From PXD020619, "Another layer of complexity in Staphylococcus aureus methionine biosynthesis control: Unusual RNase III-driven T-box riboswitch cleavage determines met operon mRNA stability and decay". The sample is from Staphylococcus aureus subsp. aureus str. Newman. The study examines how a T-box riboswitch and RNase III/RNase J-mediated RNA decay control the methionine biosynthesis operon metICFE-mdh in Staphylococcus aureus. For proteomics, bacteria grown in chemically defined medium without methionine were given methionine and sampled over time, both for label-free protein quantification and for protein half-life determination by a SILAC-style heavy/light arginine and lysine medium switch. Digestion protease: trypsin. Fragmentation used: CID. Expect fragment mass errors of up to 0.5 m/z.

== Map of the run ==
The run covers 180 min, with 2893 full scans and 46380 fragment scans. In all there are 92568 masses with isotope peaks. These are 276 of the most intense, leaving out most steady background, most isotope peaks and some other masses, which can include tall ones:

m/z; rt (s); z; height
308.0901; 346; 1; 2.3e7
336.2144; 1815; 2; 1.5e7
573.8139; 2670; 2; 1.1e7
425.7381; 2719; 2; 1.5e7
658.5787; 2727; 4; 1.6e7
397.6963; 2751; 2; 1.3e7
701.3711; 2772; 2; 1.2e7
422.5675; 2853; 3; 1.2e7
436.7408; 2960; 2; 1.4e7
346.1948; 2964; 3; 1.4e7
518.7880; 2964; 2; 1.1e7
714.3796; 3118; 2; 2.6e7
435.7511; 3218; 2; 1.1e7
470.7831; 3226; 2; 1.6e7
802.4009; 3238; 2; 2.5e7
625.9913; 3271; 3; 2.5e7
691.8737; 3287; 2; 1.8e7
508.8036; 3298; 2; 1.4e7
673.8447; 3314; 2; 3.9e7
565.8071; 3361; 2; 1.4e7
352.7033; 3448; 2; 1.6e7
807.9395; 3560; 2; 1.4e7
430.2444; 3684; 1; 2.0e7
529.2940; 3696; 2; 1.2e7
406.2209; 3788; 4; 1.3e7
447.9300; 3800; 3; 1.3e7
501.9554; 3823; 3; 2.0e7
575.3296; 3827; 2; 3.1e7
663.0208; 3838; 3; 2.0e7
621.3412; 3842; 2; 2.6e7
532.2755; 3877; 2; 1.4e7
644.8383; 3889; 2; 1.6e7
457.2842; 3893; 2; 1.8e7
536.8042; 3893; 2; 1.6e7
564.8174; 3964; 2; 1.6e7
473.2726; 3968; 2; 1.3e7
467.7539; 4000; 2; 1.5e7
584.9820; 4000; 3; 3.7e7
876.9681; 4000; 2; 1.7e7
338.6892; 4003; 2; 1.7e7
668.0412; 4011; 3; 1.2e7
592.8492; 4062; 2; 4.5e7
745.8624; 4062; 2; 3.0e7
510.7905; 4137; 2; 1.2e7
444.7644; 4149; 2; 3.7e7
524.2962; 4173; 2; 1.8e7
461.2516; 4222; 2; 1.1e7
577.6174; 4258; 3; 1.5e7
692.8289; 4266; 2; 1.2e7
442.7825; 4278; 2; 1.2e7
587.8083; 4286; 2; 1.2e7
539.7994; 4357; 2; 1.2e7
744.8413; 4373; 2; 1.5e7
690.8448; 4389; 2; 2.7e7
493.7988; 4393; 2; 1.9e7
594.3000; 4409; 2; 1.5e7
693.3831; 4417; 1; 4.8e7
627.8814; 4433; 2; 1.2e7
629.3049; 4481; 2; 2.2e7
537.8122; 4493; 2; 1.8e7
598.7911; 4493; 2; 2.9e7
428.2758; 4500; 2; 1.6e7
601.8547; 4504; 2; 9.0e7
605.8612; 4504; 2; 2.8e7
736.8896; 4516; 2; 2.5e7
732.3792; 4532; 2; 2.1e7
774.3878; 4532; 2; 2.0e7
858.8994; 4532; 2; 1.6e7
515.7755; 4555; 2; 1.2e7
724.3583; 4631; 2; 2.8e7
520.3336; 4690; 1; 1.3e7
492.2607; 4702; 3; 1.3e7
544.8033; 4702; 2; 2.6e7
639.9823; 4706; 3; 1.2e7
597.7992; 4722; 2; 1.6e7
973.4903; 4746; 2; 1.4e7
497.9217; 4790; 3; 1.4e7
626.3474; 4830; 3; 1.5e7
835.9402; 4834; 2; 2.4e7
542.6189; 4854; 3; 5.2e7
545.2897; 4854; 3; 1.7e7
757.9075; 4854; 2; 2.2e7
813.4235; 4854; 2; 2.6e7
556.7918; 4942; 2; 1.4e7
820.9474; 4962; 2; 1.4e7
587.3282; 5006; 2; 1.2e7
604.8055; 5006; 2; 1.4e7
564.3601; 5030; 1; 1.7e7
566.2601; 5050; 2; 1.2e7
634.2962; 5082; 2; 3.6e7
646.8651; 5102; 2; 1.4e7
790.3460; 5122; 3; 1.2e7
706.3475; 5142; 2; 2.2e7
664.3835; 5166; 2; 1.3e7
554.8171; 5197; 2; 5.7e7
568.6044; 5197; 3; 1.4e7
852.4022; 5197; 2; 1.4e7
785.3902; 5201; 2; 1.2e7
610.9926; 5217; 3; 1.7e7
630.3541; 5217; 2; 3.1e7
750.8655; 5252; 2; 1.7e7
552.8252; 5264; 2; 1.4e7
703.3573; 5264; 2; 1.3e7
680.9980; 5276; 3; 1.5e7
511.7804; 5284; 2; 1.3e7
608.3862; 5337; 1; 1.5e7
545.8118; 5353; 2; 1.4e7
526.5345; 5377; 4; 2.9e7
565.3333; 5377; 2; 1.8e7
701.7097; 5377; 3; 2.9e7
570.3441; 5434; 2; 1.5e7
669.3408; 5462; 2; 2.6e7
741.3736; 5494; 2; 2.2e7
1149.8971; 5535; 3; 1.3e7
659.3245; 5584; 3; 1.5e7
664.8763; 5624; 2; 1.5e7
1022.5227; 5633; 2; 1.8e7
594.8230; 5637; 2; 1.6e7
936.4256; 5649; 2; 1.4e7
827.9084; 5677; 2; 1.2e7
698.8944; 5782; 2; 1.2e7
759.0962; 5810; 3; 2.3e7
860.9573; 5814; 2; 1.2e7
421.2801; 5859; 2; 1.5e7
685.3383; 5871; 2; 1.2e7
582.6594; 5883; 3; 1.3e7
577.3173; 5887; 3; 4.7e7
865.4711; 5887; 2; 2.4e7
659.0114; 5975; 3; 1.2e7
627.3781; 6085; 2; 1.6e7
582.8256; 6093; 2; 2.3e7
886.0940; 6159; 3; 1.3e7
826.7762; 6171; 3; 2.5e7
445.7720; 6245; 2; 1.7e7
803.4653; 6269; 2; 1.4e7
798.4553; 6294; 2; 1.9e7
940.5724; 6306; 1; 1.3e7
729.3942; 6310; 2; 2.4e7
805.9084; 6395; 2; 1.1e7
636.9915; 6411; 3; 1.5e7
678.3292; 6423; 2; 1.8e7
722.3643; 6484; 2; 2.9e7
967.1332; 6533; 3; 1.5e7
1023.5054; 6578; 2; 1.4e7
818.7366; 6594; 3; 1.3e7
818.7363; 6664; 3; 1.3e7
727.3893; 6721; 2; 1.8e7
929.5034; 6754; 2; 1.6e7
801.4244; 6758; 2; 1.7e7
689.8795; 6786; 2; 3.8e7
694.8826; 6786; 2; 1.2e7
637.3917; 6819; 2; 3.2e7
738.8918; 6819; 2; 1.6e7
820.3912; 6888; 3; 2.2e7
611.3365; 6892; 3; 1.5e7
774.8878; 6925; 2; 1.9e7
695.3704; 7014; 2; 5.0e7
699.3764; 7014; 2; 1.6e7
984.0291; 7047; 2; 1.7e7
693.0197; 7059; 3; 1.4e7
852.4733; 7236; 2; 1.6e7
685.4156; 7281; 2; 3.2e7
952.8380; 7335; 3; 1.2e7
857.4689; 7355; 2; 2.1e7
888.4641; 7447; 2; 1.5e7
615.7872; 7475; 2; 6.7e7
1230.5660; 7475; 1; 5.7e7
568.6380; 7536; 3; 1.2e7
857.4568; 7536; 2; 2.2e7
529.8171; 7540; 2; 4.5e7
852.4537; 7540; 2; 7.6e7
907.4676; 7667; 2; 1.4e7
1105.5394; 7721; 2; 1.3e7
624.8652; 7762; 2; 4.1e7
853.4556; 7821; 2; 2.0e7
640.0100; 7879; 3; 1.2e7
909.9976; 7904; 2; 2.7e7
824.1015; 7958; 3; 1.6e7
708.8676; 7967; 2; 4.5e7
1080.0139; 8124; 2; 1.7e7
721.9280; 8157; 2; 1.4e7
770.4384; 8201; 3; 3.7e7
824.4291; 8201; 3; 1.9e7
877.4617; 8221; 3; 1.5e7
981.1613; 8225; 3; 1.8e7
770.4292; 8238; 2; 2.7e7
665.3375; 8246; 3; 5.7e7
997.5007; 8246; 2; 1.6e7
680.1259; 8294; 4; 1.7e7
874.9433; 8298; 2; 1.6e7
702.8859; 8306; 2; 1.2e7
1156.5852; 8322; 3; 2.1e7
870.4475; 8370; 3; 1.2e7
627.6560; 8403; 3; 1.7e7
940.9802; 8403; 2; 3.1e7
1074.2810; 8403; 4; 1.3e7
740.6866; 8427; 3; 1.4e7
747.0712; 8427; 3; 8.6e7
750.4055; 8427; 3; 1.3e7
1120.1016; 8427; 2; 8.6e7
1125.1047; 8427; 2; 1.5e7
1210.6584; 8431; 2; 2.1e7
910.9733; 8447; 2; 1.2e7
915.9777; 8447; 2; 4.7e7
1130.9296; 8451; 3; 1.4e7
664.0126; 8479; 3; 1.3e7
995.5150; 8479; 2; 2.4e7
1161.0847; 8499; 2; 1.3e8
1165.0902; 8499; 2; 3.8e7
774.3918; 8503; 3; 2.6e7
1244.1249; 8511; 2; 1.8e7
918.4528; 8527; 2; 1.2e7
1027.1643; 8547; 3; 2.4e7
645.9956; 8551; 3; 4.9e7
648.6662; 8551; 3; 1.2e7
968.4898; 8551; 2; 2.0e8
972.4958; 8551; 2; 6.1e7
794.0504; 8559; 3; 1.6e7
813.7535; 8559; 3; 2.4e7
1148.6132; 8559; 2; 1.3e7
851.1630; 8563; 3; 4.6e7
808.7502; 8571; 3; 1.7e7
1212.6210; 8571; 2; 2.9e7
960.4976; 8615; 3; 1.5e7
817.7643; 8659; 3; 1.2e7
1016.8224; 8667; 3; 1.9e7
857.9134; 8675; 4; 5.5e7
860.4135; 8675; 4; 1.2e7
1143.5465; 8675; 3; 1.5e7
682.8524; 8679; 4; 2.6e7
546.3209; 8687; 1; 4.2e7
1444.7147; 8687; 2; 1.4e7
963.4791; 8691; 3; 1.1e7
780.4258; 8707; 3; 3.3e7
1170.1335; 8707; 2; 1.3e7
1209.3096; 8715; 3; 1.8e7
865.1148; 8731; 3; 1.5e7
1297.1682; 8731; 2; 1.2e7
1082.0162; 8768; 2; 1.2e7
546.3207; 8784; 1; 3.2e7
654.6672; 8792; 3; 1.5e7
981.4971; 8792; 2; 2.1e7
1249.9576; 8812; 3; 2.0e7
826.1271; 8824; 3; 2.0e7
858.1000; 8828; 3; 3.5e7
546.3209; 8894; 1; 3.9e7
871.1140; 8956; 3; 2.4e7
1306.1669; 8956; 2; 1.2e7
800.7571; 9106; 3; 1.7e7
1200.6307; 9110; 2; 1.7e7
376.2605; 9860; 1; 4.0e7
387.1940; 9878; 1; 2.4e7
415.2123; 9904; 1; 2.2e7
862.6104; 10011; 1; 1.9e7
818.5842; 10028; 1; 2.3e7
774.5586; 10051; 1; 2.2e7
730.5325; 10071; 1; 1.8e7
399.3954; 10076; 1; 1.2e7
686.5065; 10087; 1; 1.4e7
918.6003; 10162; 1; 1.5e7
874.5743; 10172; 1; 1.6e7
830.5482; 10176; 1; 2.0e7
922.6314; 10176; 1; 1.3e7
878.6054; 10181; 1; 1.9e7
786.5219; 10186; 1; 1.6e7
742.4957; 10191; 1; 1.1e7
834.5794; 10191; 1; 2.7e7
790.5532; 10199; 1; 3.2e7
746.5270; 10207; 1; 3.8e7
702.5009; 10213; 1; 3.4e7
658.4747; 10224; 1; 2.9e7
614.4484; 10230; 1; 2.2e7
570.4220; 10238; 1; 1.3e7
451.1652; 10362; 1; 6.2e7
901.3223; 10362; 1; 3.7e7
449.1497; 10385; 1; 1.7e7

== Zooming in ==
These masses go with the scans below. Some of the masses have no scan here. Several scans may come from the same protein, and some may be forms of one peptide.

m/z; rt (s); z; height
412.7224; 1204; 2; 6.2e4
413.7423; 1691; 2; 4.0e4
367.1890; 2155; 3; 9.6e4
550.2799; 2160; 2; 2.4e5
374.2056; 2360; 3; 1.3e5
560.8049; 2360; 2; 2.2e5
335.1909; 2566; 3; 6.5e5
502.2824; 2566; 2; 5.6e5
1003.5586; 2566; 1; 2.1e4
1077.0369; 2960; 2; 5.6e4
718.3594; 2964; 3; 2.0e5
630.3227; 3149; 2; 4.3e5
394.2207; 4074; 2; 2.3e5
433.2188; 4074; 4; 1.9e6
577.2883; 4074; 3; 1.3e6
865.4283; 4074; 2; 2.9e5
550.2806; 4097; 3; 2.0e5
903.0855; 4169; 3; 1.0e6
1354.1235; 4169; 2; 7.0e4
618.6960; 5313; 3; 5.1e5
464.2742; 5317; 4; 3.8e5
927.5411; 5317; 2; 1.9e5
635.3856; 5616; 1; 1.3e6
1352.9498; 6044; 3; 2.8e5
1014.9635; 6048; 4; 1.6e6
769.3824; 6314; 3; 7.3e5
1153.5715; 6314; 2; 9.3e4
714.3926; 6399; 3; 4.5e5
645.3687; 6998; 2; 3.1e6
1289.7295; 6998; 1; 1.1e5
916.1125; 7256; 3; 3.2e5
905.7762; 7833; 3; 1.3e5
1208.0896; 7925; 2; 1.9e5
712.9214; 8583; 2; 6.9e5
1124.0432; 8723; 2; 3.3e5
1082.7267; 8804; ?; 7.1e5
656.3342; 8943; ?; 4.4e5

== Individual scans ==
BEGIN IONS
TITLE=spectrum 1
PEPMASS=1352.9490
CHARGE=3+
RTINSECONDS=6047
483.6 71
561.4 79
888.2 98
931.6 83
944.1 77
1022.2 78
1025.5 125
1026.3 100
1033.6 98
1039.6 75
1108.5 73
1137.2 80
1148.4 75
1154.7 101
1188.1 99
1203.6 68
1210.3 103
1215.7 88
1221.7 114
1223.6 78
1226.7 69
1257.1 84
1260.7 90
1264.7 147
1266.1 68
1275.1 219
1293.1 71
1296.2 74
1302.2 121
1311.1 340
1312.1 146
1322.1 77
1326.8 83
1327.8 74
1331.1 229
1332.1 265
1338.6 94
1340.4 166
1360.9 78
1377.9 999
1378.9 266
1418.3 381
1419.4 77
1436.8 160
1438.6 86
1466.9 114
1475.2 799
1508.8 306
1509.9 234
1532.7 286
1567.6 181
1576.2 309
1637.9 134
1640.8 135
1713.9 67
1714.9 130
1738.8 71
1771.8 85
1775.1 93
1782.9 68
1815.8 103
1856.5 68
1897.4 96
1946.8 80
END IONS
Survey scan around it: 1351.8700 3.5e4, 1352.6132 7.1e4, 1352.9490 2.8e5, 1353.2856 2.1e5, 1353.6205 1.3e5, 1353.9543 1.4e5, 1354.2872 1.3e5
Peptide: TYYSDFESDIKSPN[Deamidated]TEIYQHEMPGGQYSNLSQQAK
Confidence: 70%
Next best: TYYSDFESDIKSPNTEIYQ[Deamidated]HEMPGGQYSNLSQQAK (prob. 10%); anything else (prob. 20%)
The site of the modification is ambiguous.
Peak identities (first sequence):
y13: 1377.9
y26++: 1475.2
y23++: 1311.1
y28++: 1576.2
y14: 1508.8
y27++: 1532.7
y13 13C: 1378.9
y14 13C: 1509.9
y28-H2O++: 1567.6
b12: 1436.8
y29++: 1640.8
y15: 1637.9
b10: 1221.7
y32++: 1815.8
y20++: 1154.7
y16++: 888.2
y18++: 1033.6
y16: 1775.1
y31++: 1771.8
y5: 561.4
y11: 1223.6
y13-NH3: 1360.9
b9: 1108.5
b21-H2O++: 1266.1
b32++: 1856.5
b10-H2O: 1203.6

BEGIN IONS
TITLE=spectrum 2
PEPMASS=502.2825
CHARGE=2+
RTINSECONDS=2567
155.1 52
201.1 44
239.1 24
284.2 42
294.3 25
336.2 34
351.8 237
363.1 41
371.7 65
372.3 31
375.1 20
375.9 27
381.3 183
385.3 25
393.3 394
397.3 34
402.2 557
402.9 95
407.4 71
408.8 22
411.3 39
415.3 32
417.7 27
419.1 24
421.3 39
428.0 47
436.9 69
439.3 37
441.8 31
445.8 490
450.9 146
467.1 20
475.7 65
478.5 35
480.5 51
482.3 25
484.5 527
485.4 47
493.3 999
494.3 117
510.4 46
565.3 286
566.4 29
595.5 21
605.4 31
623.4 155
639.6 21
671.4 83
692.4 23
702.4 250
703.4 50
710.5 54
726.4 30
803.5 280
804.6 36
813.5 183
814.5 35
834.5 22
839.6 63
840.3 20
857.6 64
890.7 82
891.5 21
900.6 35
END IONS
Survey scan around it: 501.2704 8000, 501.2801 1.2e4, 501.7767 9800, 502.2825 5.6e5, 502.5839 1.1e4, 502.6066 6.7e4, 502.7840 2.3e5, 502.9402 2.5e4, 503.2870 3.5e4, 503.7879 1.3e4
Peptide: LSTHAISFK
Confidence: 99%
Next best: none
Peak identities:
prec-H2O++: 493.3
y7++: 402.2
y8++: 445.8
y7-H2O++: 393.3
y5: 565.3
y7: 803.5
y6: 702.4
y6++: 351.8
y3: 381.3
b6: 623.4
y8: 890.7
b8: 857.6
b8-H2O: 839.6
b7: 710.5
y6 13C: 703.4
b5: 510.4
b2: 201.1
b3-H2O: 284.2
a4: 411.3
b4-H2O: 421.3
b4: 439.3
y7 13C: 804.6
b6-H2O: 605.4
y5 13C: 566.4
y2: 294.3
a5: 482.3
b7-H2O: 692.4
y8 13C: 891.5

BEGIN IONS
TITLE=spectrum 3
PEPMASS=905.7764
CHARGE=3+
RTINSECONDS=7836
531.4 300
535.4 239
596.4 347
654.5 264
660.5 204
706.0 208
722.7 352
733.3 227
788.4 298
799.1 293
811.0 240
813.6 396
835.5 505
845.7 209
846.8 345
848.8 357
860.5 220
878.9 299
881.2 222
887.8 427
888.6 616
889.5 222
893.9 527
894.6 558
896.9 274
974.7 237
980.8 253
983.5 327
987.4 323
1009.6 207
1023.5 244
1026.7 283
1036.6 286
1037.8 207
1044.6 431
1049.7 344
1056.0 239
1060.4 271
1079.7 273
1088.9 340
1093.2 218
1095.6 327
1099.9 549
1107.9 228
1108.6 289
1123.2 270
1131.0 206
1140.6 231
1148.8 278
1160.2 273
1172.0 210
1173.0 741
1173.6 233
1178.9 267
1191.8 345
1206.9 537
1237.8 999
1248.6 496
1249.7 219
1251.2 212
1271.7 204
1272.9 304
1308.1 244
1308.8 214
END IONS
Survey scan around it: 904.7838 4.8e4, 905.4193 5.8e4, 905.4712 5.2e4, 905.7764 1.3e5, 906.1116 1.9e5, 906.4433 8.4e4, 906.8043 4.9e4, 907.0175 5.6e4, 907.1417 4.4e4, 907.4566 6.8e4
Peptide: [Delta:H(2)C(2)]-YKADESYLVGSDLGPAESYLNIER
Confidence: 35%
Next best: anything else (prob. 65%)
Peak identities:
y7: 894.6
b22++: 1206.9
y11: 1248.6
y10++: 596.4
b16++: 846.8
y10: 1191.8
b9: 1095.6
y4: 531.4
b19++: 1036.6
y8: 1023.5
y15++: 811.0
y10-H2O: 1173.6
y16++: 860.5
y11 13C: 1249.7
b20++: 1093.2

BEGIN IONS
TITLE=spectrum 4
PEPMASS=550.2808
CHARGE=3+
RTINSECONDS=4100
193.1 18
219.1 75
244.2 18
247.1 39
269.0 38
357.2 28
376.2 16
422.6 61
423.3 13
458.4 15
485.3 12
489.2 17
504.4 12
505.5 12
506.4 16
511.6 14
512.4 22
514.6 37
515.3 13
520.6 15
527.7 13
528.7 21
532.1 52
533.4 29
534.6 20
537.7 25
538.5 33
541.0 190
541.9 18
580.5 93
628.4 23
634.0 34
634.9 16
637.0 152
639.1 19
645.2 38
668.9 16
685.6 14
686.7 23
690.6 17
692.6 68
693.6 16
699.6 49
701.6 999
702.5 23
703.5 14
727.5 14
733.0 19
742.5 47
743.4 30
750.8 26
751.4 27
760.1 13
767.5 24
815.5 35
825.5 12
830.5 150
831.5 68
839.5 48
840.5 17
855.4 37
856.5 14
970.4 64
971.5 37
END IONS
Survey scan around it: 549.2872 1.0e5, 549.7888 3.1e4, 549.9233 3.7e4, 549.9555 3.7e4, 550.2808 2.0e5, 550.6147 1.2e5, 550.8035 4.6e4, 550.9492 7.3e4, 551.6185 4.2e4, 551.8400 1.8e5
Peptide: M[Oxidation]VELEC[Carbamidomethyl]PSIISQVK
Confidence: 65%
Next best: anything else (prob. 35%)
Peak identities:
y11++: 637.0
y10++: 580.5
a2: 219.1
b2: 247.1
y3-NH3: 357.2
y13++: 751.4

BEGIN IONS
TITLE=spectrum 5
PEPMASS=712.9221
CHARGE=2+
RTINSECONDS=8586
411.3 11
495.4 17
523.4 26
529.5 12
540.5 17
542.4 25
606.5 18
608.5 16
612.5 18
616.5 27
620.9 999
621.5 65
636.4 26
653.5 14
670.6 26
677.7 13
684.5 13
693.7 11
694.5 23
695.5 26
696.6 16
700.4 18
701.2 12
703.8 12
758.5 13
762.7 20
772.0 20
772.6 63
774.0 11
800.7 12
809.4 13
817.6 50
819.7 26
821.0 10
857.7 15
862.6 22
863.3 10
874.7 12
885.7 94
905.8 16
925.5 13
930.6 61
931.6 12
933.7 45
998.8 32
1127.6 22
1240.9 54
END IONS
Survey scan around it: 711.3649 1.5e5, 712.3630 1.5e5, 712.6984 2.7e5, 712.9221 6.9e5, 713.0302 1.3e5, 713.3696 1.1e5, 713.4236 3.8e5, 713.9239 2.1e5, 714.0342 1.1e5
Peptide: AIPNVLFQMLLR[Label:13C(6)15N(4)]
Confidence: 99%
Next best: none
Peak identities:
y10++: 620.9
y7: 930.6
y6: 817.6
y5: 670.6
y4: 542.4
b10: 1127.6
y7 13C: 931.6

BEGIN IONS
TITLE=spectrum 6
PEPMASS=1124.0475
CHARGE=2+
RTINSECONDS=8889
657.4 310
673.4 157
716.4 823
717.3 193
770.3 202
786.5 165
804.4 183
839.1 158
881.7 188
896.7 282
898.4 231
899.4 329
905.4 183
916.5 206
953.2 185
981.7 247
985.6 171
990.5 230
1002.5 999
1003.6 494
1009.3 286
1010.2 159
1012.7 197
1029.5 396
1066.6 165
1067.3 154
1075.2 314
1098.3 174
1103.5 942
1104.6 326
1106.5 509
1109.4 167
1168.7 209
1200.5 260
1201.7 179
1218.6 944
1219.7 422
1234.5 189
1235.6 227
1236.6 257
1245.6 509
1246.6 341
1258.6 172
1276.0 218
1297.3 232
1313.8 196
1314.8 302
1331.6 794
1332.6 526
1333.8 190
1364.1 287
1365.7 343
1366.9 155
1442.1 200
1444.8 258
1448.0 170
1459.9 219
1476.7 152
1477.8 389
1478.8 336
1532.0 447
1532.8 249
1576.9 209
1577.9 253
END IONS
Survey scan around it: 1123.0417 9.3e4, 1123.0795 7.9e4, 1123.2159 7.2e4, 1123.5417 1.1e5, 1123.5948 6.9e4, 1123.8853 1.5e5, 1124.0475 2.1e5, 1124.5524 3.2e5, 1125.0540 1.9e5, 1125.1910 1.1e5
Peptide: [Delta:H(2)C(2)]-NQYGNLSLLDTPTFFFGMR
Confidence: 70%
Next best: anything else (prob. 30%)
Peak identities:
y8: 1002.5
y10: 1218.6
y9: 1103.5
b6: 716.4
y11: 1331.6
y11 13C: 1332.6
b11: 1245.6
y8 13C: 1003.6
y13: 1532.0
y10 13C: 1219.7
b9: 1029.5
b11 13C: 1246.6
b8-NH3: 899.4
y9 13C: 1104.6
y5: 657.4
y10-H2O: 1200.5
y12: 1444.8
y13 13C: 1532.8
b8-H2O: 898.4
b8: 916.5
b6 13C: 717.3
y6: 804.4
y7: 905.4
y10-H2O 13C: 1201.7

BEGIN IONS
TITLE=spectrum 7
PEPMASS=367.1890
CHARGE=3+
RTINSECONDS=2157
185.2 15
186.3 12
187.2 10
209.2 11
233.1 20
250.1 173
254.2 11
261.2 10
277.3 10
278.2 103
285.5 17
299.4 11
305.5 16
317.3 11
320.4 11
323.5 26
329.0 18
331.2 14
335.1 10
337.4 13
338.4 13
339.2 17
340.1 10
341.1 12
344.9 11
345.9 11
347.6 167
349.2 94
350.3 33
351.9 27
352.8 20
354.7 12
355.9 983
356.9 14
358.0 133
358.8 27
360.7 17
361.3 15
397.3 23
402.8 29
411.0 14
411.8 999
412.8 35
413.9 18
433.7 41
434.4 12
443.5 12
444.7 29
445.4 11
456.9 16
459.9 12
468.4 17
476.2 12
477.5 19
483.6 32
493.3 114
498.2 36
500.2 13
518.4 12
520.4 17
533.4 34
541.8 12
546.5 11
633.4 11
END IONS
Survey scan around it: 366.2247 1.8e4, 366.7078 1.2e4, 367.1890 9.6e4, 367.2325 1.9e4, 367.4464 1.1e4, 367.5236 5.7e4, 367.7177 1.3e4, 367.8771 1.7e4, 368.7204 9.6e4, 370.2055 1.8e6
Peptide: NYPDNVIHK
Confidence: 90%
Next best: none
Peak identities:
y7++: 411.8
a2: 250.1
b3-NH3: 358.0
y8++: 493.3
b2: 278.2
y7-H2O++: 402.8
b3-NH3 13C: 358.8
y3: 397.3

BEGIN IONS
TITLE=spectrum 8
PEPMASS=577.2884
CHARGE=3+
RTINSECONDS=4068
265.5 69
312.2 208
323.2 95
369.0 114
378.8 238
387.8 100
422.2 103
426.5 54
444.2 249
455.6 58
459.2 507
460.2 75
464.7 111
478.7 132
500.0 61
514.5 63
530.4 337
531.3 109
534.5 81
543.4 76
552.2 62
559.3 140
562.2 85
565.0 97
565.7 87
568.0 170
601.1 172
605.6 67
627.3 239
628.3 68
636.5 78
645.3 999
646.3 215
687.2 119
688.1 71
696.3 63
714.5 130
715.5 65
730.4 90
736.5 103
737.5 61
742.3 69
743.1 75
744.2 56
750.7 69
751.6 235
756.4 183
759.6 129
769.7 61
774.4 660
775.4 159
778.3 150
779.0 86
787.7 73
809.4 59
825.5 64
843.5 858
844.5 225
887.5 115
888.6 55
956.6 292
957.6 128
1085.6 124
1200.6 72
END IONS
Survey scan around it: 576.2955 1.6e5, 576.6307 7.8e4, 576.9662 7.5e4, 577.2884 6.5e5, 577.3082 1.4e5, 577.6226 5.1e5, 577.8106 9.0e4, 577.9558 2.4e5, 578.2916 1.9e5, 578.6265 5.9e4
Peptide: IVREESELEDAFHR
Confidence: 99%
Next best: none
Peak identities:
y5: 645.3
b7: 843.5
y6: 774.4
y3: 459.2
y4: 530.4
b8: 956.6
y7++: 444.2
b5 or y5-H2O: 627.3
b7 13C: 844.5
y5 13C: 646.3
y2: 312.2
y6-H2O: 756.4
b10++: 601.1
y6 13C: 775.4
b13++: 778.3
b8++: 478.7
b6: 714.5
y12++: 759.6
b8 13C: 957.6
b9: 1085.6
y7: 887.5
y4 13C: 531.3
b7++: 422.2
y6++: 387.8
y5++: 323.2
b9-H2O++: 534.5
b11++: 636.5
y3 13C: 460.2
b10: 1200.6
b6 13C: 715.5
b7-H2O: 825.5
b6-H2O: 696.3
y9++: 552.2
y7 13C: 888.6

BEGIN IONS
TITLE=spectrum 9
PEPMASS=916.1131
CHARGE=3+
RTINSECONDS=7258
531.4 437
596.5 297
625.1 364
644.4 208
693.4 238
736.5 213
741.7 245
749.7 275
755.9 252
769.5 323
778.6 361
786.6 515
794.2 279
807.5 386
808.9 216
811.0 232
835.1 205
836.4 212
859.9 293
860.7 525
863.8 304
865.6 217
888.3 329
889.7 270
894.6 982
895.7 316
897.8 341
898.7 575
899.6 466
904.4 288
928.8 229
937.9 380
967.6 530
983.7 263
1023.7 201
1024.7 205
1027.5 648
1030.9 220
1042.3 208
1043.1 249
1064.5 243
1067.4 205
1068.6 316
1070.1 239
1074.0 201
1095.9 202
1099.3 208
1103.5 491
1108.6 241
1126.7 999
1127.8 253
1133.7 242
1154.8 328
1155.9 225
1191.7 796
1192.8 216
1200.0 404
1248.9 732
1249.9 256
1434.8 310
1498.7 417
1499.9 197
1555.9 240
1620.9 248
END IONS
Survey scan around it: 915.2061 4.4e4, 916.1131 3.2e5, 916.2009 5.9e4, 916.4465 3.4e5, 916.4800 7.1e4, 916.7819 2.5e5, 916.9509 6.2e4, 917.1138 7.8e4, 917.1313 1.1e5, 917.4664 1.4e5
Peptide: [Carbamidomethyl]-YKADESYLVGSDLGPAESYLNIER
Confidence: 25%
Next best: YK[Carbamidomethyl]ADESYLVGSDLGPAESYLNIER (prob. 25%); YKADE[Carbamidomethyl]SYLVGSDLGPAESYLNIER (prob. 15%); YKAD[Carbamidomethyl]ESYLVGSDLGPAESYLNIER (prob. 10%); anything else (prob. 25%)
The site of the modification is ambiguous.
Peak identities (first sequence):
b9: 1126.7
y7: 894.6
y10: 1191.7
y11: 1248.9
b8: 1027.5
y16++: 860.7
y4: 531.4
b13: 1498.7
y22++: 1200.0
y6: 807.5
y11++: 625.1
b14++: 778.6
y7 13C: 895.7
y10++: 596.5
y11 13C: 1249.9
b9 13C: 1127.8
b19-H2O++: 1043.1
y15: 1620.9
b20++ or b9-H2O: 1108.6
b14: 1555.9
b12++: 693.4
y15++: 811.0
y10 13C: 1192.8
y19++: 1042.3
y5: 644.4
y8: 1023.7
b13 13C: 1499.9

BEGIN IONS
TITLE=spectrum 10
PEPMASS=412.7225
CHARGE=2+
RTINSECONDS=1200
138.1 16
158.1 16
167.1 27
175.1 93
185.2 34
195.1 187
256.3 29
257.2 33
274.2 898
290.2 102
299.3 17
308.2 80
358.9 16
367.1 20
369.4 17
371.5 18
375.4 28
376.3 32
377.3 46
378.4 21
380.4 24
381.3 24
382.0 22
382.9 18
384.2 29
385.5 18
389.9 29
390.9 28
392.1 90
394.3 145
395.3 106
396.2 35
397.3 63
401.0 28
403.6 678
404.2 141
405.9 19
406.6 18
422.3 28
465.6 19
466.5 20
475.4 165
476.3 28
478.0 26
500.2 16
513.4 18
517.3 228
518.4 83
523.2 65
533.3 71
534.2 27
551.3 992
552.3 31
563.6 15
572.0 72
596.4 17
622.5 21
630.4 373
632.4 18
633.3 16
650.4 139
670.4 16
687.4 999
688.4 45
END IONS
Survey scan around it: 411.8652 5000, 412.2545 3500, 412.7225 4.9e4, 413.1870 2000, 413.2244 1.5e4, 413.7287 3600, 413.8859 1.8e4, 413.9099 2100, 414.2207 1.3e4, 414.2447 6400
Peptide: HGLNEVR
Confidence: 99%
Next best: none
Peak identities:
y6: 687.4
b5: 551.3
y2: 274.2
prec-H2O++: 403.6
y5: 630.4
y4: 517.3
b2: 195.1
b6: 650.4
b3-H2O: 290.2
y1: 175.1
y4 13C: 518.4
b3: 308.2
b5-H2O: 533.3
y6 13C: 688.4
y2-NH3: 257.2
b5 13C: 552.3
y2-H2O: 256.3
b4: 422.3
a2: 167.1

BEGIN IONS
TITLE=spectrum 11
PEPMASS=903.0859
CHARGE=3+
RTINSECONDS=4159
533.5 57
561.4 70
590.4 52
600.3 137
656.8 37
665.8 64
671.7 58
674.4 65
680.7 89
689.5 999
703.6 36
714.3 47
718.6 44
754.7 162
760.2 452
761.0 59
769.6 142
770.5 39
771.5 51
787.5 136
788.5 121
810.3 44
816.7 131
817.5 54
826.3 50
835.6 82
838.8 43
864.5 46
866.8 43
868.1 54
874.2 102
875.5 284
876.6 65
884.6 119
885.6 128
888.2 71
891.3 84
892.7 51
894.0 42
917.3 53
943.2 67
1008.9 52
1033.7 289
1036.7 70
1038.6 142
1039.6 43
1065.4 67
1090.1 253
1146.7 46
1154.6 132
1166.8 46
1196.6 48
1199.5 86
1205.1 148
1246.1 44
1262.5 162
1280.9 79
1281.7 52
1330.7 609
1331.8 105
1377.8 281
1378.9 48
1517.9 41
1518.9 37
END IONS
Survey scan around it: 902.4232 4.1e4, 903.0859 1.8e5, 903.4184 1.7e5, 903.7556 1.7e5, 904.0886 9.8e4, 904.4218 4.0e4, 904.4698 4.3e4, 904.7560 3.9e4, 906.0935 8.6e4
Peptide: SPNTEIYQHEMPGGQYSNLSQQAK
Confidence: 99%
Next best: none
Peak identities:
y13++: 689.5
b11: 1330.7
y18++: 1033.7
y8: 875.5
y13: 1377.8
y19++: 1090.1
y22++: 1262.5
y21++: 1205.1
y9: 1038.6
b10++: 600.3
b7-H2O: 787.5
y20++: 1154.6
y7: 788.5
b11 13C: 1331.8
y23+++: 874.2
b10: 1199.5
b15++: 835.6
y16++: 888.2
y5: 561.4
y6: 674.4
y8 13C: 876.6
b11++: 665.8
y13 13C: 1378.9
b12++: 714.3
y10: 1166.8
y9 13C: 1039.6

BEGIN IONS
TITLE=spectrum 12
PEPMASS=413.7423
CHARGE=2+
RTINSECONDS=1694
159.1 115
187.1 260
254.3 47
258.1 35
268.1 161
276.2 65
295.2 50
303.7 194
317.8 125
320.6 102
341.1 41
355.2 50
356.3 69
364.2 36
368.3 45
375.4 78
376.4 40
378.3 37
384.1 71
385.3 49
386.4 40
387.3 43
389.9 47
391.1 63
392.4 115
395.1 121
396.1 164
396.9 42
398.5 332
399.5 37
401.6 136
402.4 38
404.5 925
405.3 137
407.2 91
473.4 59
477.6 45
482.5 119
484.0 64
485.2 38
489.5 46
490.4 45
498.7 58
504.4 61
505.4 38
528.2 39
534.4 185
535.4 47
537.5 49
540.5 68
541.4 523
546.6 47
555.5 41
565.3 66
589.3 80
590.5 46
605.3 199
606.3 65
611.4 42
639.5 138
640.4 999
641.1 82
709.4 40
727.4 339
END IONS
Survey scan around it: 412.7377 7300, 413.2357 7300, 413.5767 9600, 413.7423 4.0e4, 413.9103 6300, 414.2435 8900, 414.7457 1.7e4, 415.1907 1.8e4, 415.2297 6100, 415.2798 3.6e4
Peptide: VSVGETVK[Label:13C(6)15N(2)]
Confidence: 99%
Next best: none
Peak identities:
y6: 640.4
prec-H2O++: 404.5
y5: 541.4
y7: 727.4
b2: 187.1
b3-H2O: 268.1
a2: 159.1
y2: 254.3
y7-H2O: 709.4
a3: 258.1

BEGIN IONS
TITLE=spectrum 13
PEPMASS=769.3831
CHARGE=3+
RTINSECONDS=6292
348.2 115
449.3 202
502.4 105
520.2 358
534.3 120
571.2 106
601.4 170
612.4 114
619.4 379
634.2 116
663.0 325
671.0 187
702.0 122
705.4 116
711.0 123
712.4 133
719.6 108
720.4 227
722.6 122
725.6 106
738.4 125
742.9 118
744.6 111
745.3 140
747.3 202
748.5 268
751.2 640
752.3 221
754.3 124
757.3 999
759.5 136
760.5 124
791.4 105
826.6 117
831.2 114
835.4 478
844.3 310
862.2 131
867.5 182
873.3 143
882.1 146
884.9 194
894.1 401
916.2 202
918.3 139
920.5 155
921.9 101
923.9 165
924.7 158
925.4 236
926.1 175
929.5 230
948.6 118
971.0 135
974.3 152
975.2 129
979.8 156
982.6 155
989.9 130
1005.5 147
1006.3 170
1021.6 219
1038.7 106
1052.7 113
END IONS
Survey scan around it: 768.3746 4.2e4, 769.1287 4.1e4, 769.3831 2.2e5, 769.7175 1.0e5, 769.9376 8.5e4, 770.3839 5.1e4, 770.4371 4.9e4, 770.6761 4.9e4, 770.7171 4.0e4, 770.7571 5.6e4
Peptide: VIAHLPNFESDTDTFVATYR[Label:13C(6)15N(4)]
Confidence: 99%
Next best: none
Peak identities:
b15-H2O++: 835.4
b16++: 894.1
y5: 619.4
y4: 520.2
b12++: 663.0
b15++: 844.3
b17++: 929.5
b13++: 720.4
b9: 1021.6
y3: 449.3
y7: 867.5
y8: 982.6
b5: 534.3
y2: 348.2
b11++: 612.4

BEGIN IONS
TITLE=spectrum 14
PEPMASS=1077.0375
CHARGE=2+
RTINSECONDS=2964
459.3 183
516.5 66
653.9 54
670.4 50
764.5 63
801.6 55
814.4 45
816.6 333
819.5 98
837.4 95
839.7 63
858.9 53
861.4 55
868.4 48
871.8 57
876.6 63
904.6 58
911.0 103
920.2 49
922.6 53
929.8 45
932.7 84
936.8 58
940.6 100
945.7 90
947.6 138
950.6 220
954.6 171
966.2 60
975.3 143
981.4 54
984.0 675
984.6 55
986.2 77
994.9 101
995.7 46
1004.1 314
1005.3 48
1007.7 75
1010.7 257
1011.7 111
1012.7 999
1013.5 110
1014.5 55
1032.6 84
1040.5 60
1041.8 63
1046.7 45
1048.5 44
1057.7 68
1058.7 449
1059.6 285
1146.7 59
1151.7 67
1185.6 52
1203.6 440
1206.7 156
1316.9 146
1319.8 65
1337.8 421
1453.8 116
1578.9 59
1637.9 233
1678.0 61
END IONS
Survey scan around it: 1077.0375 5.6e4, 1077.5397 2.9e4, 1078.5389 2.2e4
Peptide: ADKSNPSHIGAQMPGSVTEVK
Confidence: 99%
Next best: none
Peak identities:
y19++: 984.0
y12: 1203.6
b13: 1337.8
y8: 816.6
b20++: 1004.1
y16: 1637.9
b9: 950.6
y4-NH3: 459.3
b19++: 954.6
b12: 1206.7
y13: 1316.9
y19-H2O++: 975.3
y9: 947.6
y14: 1453.8
b8-H2O or y16++: 819.5
b8: 837.4
b19-H2O++: 945.7
b9-H2O: 932.7
y20-H2O++: 1032.6
b10: 1007.7
y10-H2O: 1057.7
b5: 516.5
b13-H2O: 1319.8
y20++: 1041.8
y17++: 876.6
b17: 1678.0
b16: 1578.9
y11: 1146.7
a9: 922.6
y12-H2O: 1185.6
y18++: 920.2

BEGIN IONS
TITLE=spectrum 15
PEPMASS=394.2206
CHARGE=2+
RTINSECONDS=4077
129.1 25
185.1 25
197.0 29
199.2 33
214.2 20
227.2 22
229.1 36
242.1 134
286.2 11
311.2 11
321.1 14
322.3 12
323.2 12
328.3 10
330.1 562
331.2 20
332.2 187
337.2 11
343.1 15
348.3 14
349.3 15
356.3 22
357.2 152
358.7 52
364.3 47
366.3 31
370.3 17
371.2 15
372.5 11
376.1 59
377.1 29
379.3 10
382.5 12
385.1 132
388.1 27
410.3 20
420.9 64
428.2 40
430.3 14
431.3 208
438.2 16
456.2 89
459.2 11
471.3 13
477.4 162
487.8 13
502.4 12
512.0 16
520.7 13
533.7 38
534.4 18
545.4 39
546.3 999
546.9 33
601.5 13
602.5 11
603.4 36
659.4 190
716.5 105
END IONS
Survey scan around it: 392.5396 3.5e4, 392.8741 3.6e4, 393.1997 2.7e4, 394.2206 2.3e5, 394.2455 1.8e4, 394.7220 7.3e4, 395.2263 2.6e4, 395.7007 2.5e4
Peptide: AGIDVFR[Label:13C(6)15N(4)]
Confidence: 99%
Next best: none
Peak identities:
y4: 546.3
y5++: 330.1
y3: 431.3
y5: 659.4
y2: 332.2
b4: 357.2
b3: 242.1
prec-H2O++: 385.1
y6: 716.5
b5: 456.2
y6++: 358.7
a5: 428.2
b6: 603.4
y1: 185.1
b2: 129.1

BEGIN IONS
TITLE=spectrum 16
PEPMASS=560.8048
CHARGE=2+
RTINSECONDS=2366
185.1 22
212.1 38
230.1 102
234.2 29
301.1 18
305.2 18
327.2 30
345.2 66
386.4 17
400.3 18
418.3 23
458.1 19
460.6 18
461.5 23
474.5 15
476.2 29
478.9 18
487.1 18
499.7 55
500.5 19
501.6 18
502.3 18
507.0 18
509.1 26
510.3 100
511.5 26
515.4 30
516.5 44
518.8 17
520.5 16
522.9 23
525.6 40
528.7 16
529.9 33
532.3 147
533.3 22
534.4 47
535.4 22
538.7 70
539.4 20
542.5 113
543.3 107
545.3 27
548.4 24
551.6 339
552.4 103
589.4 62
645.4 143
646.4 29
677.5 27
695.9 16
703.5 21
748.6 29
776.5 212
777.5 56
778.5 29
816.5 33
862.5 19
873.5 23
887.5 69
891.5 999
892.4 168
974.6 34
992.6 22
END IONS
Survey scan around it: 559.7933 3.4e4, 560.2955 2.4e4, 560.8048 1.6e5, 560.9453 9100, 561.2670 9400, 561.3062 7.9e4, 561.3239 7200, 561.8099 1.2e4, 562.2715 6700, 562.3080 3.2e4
Peptide: TKDMINIASK
Confidence: 99%
Next best: none
Peak identities:
y8: 891.5
prec-H2O++: 551.6
y7: 776.5
y8 13C: 892.4
y5: 532.3
y6: 645.4
b2: 230.1
y9++: 510.3
b8: 887.5
b3: 345.2
b5: 589.4
y7 13C: 777.5
b2-H2O: 212.1
b9: 974.6
b7: 816.5
y5-NH3: 515.4
b3-H2O: 327.2
y6 13C: 646.4
b4: 476.2
y2: 234.2
y8-H2O: 873.5
y4: 418.3
y5 13C: 533.3
b6: 703.5
y3: 305.2

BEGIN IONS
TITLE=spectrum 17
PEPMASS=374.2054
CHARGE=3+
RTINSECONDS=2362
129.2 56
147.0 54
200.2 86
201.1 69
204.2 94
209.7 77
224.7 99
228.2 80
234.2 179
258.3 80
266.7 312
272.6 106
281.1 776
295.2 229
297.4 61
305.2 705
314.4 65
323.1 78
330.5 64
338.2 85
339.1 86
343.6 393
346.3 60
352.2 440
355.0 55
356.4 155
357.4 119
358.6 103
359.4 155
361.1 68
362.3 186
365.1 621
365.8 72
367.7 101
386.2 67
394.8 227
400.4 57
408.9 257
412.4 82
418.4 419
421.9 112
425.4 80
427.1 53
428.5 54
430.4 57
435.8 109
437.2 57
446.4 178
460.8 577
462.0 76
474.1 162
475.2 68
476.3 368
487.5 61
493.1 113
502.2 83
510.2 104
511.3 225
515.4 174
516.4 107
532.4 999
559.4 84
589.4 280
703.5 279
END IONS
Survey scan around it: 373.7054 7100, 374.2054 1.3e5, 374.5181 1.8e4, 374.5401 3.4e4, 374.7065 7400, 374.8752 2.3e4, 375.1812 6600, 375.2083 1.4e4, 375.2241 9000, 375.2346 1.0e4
The same neutral mass as scan 16, in a different charge state and at about the same time. Shared peaks include scan 16's b4, b5, b6, y2, y3, y4 and y5.
Peptide: TKDMINIASK
Confidence: 99%
Next best: none
Peak identities:
y5: 532.4
y3: 305.2
b6++: 352.2
y4: 418.4
b4: 476.3
y5++: 266.7
b5: 589.4
b6: 703.5
b7++: 408.9
b5++: 295.2
y2: 234.2
y8++: 446.4
y1-H2O: 129.2
y1: 147.0

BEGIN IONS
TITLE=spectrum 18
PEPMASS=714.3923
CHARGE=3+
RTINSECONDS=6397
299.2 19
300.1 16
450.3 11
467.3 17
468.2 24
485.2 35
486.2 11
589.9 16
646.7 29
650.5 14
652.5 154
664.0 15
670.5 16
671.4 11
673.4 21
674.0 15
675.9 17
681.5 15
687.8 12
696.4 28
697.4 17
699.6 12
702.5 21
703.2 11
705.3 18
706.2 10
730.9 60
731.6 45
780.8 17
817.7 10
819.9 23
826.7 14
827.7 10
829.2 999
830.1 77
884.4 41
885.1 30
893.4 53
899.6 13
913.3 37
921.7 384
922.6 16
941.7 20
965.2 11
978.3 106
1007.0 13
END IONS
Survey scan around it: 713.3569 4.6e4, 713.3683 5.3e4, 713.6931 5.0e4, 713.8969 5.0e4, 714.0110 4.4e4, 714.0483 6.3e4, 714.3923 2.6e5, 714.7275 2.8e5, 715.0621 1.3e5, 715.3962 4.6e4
Peptide: GEIGQPVN[Deamidated]GFNKDLQAVILK
Confidence: 85%
Next best: GEIGQPVNGFN[Deamidated]KDLQAVILK (prob. 10%)
The site of the modification is ambiguous.
Peak identities (first sequence):
y15++: 829.2
y17++: 921.7
y18+++: 652.5
y18++: 978.3
y13++: 730.9
b5: 485.2
b5-NH3: 468.2
y15-H2O++: 819.9
y12++: 673.4
b18++: 941.7
b5 13C: 486.2

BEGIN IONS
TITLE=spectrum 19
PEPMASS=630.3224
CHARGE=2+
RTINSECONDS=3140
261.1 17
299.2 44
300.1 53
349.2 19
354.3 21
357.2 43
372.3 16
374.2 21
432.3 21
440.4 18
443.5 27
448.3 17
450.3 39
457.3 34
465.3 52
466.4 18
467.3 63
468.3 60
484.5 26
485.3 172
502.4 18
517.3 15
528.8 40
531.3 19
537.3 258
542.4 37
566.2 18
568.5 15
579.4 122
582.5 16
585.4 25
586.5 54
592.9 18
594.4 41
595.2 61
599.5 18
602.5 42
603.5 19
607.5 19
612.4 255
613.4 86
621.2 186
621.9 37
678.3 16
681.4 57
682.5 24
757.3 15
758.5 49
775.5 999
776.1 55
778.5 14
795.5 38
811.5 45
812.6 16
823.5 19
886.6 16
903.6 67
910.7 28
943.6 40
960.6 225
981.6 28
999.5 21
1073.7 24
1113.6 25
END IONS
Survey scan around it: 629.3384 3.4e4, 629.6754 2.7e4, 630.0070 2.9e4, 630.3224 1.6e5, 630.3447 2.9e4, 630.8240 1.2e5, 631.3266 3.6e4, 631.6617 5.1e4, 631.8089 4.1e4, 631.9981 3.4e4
Peptide: GEIGQPVNGFNK
Confidence: 99%
Next best: none
Peak identities:
y7: 775.5
y10++: 537.3
y9: 960.6
prec-H2O++: 621.2
b5: 485.3
y5: 579.4
y8: 903.6
b5-H2O: 467.3
b7: 681.4
b3: 300.1
y4: 465.3
y7-NH3: 758.5
b4: 357.2
y9-NH3: 943.6
b8: 795.5
a5: 457.3
b10-H2O: 981.6
b11: 1113.6
b7 13C: 682.5
y10: 1073.7
b10: 999.5
y4 13C: 466.4

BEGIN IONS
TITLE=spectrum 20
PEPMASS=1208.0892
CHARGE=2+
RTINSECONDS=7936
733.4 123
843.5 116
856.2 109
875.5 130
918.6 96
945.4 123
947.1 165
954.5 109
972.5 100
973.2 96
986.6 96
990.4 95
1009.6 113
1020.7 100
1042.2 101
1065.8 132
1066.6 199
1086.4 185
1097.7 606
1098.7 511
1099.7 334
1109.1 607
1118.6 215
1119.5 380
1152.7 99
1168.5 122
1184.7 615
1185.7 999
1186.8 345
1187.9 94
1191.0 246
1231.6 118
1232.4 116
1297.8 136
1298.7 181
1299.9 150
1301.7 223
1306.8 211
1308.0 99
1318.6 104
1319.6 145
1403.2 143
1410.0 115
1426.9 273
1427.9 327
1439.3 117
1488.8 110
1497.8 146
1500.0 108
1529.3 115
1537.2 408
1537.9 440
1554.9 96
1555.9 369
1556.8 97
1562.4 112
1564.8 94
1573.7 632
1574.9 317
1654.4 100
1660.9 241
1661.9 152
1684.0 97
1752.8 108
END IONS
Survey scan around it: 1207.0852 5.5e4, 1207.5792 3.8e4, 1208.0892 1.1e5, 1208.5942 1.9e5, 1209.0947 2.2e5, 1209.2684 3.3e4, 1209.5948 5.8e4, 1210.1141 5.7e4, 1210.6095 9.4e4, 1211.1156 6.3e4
Peptide: [Carbamidomethyl]-LDAGDGFQGAEISPYYDSLLVK
Confidence: 35%
Next best: anything else (prob. 65%)
Peak identities:
y10: 1184.7
y9: 1097.7
y9 13C: 1098.7
y12: 1426.9
b13-NH3: 1301.7
b11: 1118.6
y13: 1497.8
y11: 1297.8
y20++: 1065.8
b7: 733.4
b12: 1231.6
b8-H2O: 843.5
b13: 1318.6
b10-NH3: 972.5
y14: 1554.9
b9: 918.6

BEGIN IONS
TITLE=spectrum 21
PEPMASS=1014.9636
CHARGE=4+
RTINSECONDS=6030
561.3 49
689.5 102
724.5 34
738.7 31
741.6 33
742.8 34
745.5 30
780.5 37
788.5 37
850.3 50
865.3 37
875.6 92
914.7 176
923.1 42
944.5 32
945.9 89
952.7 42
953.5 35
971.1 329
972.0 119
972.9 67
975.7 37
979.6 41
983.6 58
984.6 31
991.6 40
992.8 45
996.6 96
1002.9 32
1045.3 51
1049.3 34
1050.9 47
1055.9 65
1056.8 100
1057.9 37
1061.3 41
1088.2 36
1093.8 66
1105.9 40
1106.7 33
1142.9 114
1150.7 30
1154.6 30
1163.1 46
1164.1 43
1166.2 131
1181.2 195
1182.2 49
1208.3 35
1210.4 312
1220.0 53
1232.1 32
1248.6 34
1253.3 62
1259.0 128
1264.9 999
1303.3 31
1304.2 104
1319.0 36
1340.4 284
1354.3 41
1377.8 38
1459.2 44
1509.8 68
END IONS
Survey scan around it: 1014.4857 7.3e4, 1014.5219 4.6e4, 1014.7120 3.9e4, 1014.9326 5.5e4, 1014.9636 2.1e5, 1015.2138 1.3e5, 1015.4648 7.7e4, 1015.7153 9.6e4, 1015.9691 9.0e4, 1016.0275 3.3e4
Peptide: TYYSDFESDIKSPNTEIYQHEMPGGQYSNLSQQAK at M+1
Confidence: 85%
Next best: anything else (prob. 15%)
Peak identities:
y33+++: 1264.9
y32+++ or b20++: 1210.4
b22++: 1340.4
y31+++: 1181.2
b30+++: 1166.2
y30+++: 1142.9
b34+++: 1304.2
y13++ or y18+++: 689.5
y8: 875.6
y25+++: 945.9
b26++: 1509.8
y5: 561.3
y24++: 1354.3
y13: 1377.8
y7: 788.5
y20++: 1154.6

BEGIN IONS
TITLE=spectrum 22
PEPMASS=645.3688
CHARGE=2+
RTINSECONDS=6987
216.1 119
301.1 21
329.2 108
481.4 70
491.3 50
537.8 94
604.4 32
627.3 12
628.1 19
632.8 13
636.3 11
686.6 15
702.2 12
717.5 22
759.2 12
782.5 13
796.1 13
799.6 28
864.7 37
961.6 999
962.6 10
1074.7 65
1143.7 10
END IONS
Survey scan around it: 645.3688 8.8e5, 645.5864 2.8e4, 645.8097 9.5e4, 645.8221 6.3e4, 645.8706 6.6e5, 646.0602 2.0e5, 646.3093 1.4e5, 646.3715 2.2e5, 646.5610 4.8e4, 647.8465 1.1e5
Peptide: TNIPFLINVMK
Confidence: 99%
Next best: none
Peak identities:
y8: 961.6
b2: 216.1
b3: 329.2
y9++: 537.8
y8++: 481.4
y9: 1074.7
y4: 491.3
y7: 864.7
y5: 604.4
b7: 799.6
y6: 717.5
b10: 1143.7
y8 13C: 962.6

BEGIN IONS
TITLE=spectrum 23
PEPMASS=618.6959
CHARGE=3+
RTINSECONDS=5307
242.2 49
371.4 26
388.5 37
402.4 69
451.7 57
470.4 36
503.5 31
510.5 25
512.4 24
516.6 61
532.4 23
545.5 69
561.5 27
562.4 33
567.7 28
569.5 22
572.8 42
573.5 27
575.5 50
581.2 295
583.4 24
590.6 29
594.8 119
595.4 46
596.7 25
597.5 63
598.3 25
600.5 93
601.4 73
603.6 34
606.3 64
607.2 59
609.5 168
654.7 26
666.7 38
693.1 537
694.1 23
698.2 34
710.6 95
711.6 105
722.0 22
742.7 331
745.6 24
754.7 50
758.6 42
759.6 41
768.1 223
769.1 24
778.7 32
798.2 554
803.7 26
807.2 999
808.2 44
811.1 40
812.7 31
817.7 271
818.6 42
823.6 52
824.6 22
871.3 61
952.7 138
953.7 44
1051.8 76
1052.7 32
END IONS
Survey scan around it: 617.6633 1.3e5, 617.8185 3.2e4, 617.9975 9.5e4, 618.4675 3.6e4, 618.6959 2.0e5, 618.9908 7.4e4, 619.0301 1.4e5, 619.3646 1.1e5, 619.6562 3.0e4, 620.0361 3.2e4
Peptide: LKEVPVHVELISYISK
Confidence: 99%
Next best: none
Peak identities:
y14++: 807.2
y14-H2O++: 798.2
y12++: 693.1
y13++: 742.7
y15+++: 581.2
y8: 952.7
y10++: 594.8
y6: 710.6
y9: 1051.8
y5: 597.5
b9++: 516.6
y7: 823.6
b13++: 754.7
y8 13C: 953.7
b14++: 811.1
b6: 666.7
b4: 470.4
y9 13C: 1052.7
b3: 371.4
b7: 803.7
y4: 510.5
y7 13C: 824.6

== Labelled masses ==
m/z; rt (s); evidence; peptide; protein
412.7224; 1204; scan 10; HGLNEVR; pyrB
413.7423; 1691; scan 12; VSVGETVK[Label:13C(6)15N(2)]; pycA
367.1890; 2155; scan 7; NYPDNVIHK; pycA
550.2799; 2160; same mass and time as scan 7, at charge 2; NYPDNVIHK; pycA
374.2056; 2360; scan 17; TKDMINIASK; pycA
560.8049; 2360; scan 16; TKDMINIASK; pycA
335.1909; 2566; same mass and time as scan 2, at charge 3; LSTHAISFK; pycA
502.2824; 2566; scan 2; LSTHAISFK; pycA
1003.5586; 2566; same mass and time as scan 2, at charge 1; LSTHAISFK; pycA
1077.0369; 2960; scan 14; ADKSNPSHIGAQMPGSVTEVK; pycA
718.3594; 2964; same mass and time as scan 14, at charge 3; ADKSNPSHIGAQMPGSVTEVK; pycA
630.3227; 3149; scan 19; GEIGQPVNGFNK; pycA
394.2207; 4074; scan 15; AGIDVFR[Label:13C(6)15N(4)]; pycA
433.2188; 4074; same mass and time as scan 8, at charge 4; IVREESELEDAFHR; pycA
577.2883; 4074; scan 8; IVREESELEDAFHR; pycA
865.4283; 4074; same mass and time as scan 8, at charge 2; IVREESELEDAFHR; pycA
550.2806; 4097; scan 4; M[Oxidation]VELEC[Carbamidomethyl]PSIISQVK (uncertain); Uncharacterized protein (A0A0H3K8B5), if the peptide is right
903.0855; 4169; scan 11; SPNTEIYQHEMPGGQYSNLSQQAK; pycA
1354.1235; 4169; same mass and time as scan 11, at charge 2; SPNTEIYQHEMPGGQYSNLSQQAK; pycA
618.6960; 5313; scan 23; LKEVPVHVELISYISK; Uncharacterized protein (A0A0H3K6N5)
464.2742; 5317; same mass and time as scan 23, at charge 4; LKEVPVHVELISYISK; Uncharacterized protein (A0A0H3K6N5)
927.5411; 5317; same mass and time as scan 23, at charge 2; LKEVPVHVELISYISK; Uncharacterized protein (A0A0H3K6N5)
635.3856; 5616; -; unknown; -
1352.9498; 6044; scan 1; TYYSDFESDIKSPN[Deamidated]TEIYQHEMPGGQYSNLSQQAK (uncertain); pycA, if the peptide is right
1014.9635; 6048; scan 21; TYYSDFESDIKSPNTEIYQHEMPGGQYSNLSQQAK at M+1; pycA
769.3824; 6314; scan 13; VIAHLPNFESDTDTFVATYR[Label:13C(6)15N(4)]; Uncharacterized protein (A0A0H3K6N5)
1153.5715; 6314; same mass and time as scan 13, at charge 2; VIAHLPNFESDTDTFVATYR[Label:13C(6)15N(4)]; Uncharacterized protein (A0A0H3K6N5)
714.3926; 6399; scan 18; GEIGQPVN[Deamidated]GFNKDLQAVILK (site uncertain); pycA
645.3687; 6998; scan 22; TNIPFLINVMK; pycA
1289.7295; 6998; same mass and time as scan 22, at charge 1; TNIPFLINVMK; pycA
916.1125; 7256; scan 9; [Carbamidomethyl]-YKADESYLVGSDLGPAESYLNIER (only a guess); pycA, if the peptide is right
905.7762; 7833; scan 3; [Delta:H(2)C(2)]-YKADESYLVGSDLGPAESYLNIER (only a guess); pycA, if the peptide is right
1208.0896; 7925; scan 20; [Carbamidomethyl]-LDAGDGFQGAEISPYYDSLLVK (only a guess); pycA, if the peptide is right
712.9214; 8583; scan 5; AIPNVLFQMLLR[Label:13C(6)15N(4)]; pycA
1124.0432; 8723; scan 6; [Delta:H(2)C(2)]-NQYGNLSLLDTPTFFFGMR (uncertain); pycA, if the peptide is right
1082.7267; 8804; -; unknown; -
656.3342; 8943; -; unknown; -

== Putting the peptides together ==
- Scans 2, 5, 7, 8, 11, 12, 14, 15, 16, 17, 18, 19, 21 and 22: 13 peptides of Pyruvate carboxylase (pycA, A0A0H3JRU9). These scans cover residues 173-186, 398-406, 426-436, 554-563, 603-614, 623-631, 639-645, 813-847, 918-937 and 1072-1100 of its 1150 residues. Scans 1, 3, 6, 9 and 20 may belong here too.
- Scans 13 and 23: 2 peptides of Uncharacterized protein (NWMN_0647, A0A0H3K6N5). These scans cover residues 41-60 and 82-97 of its 99 residues.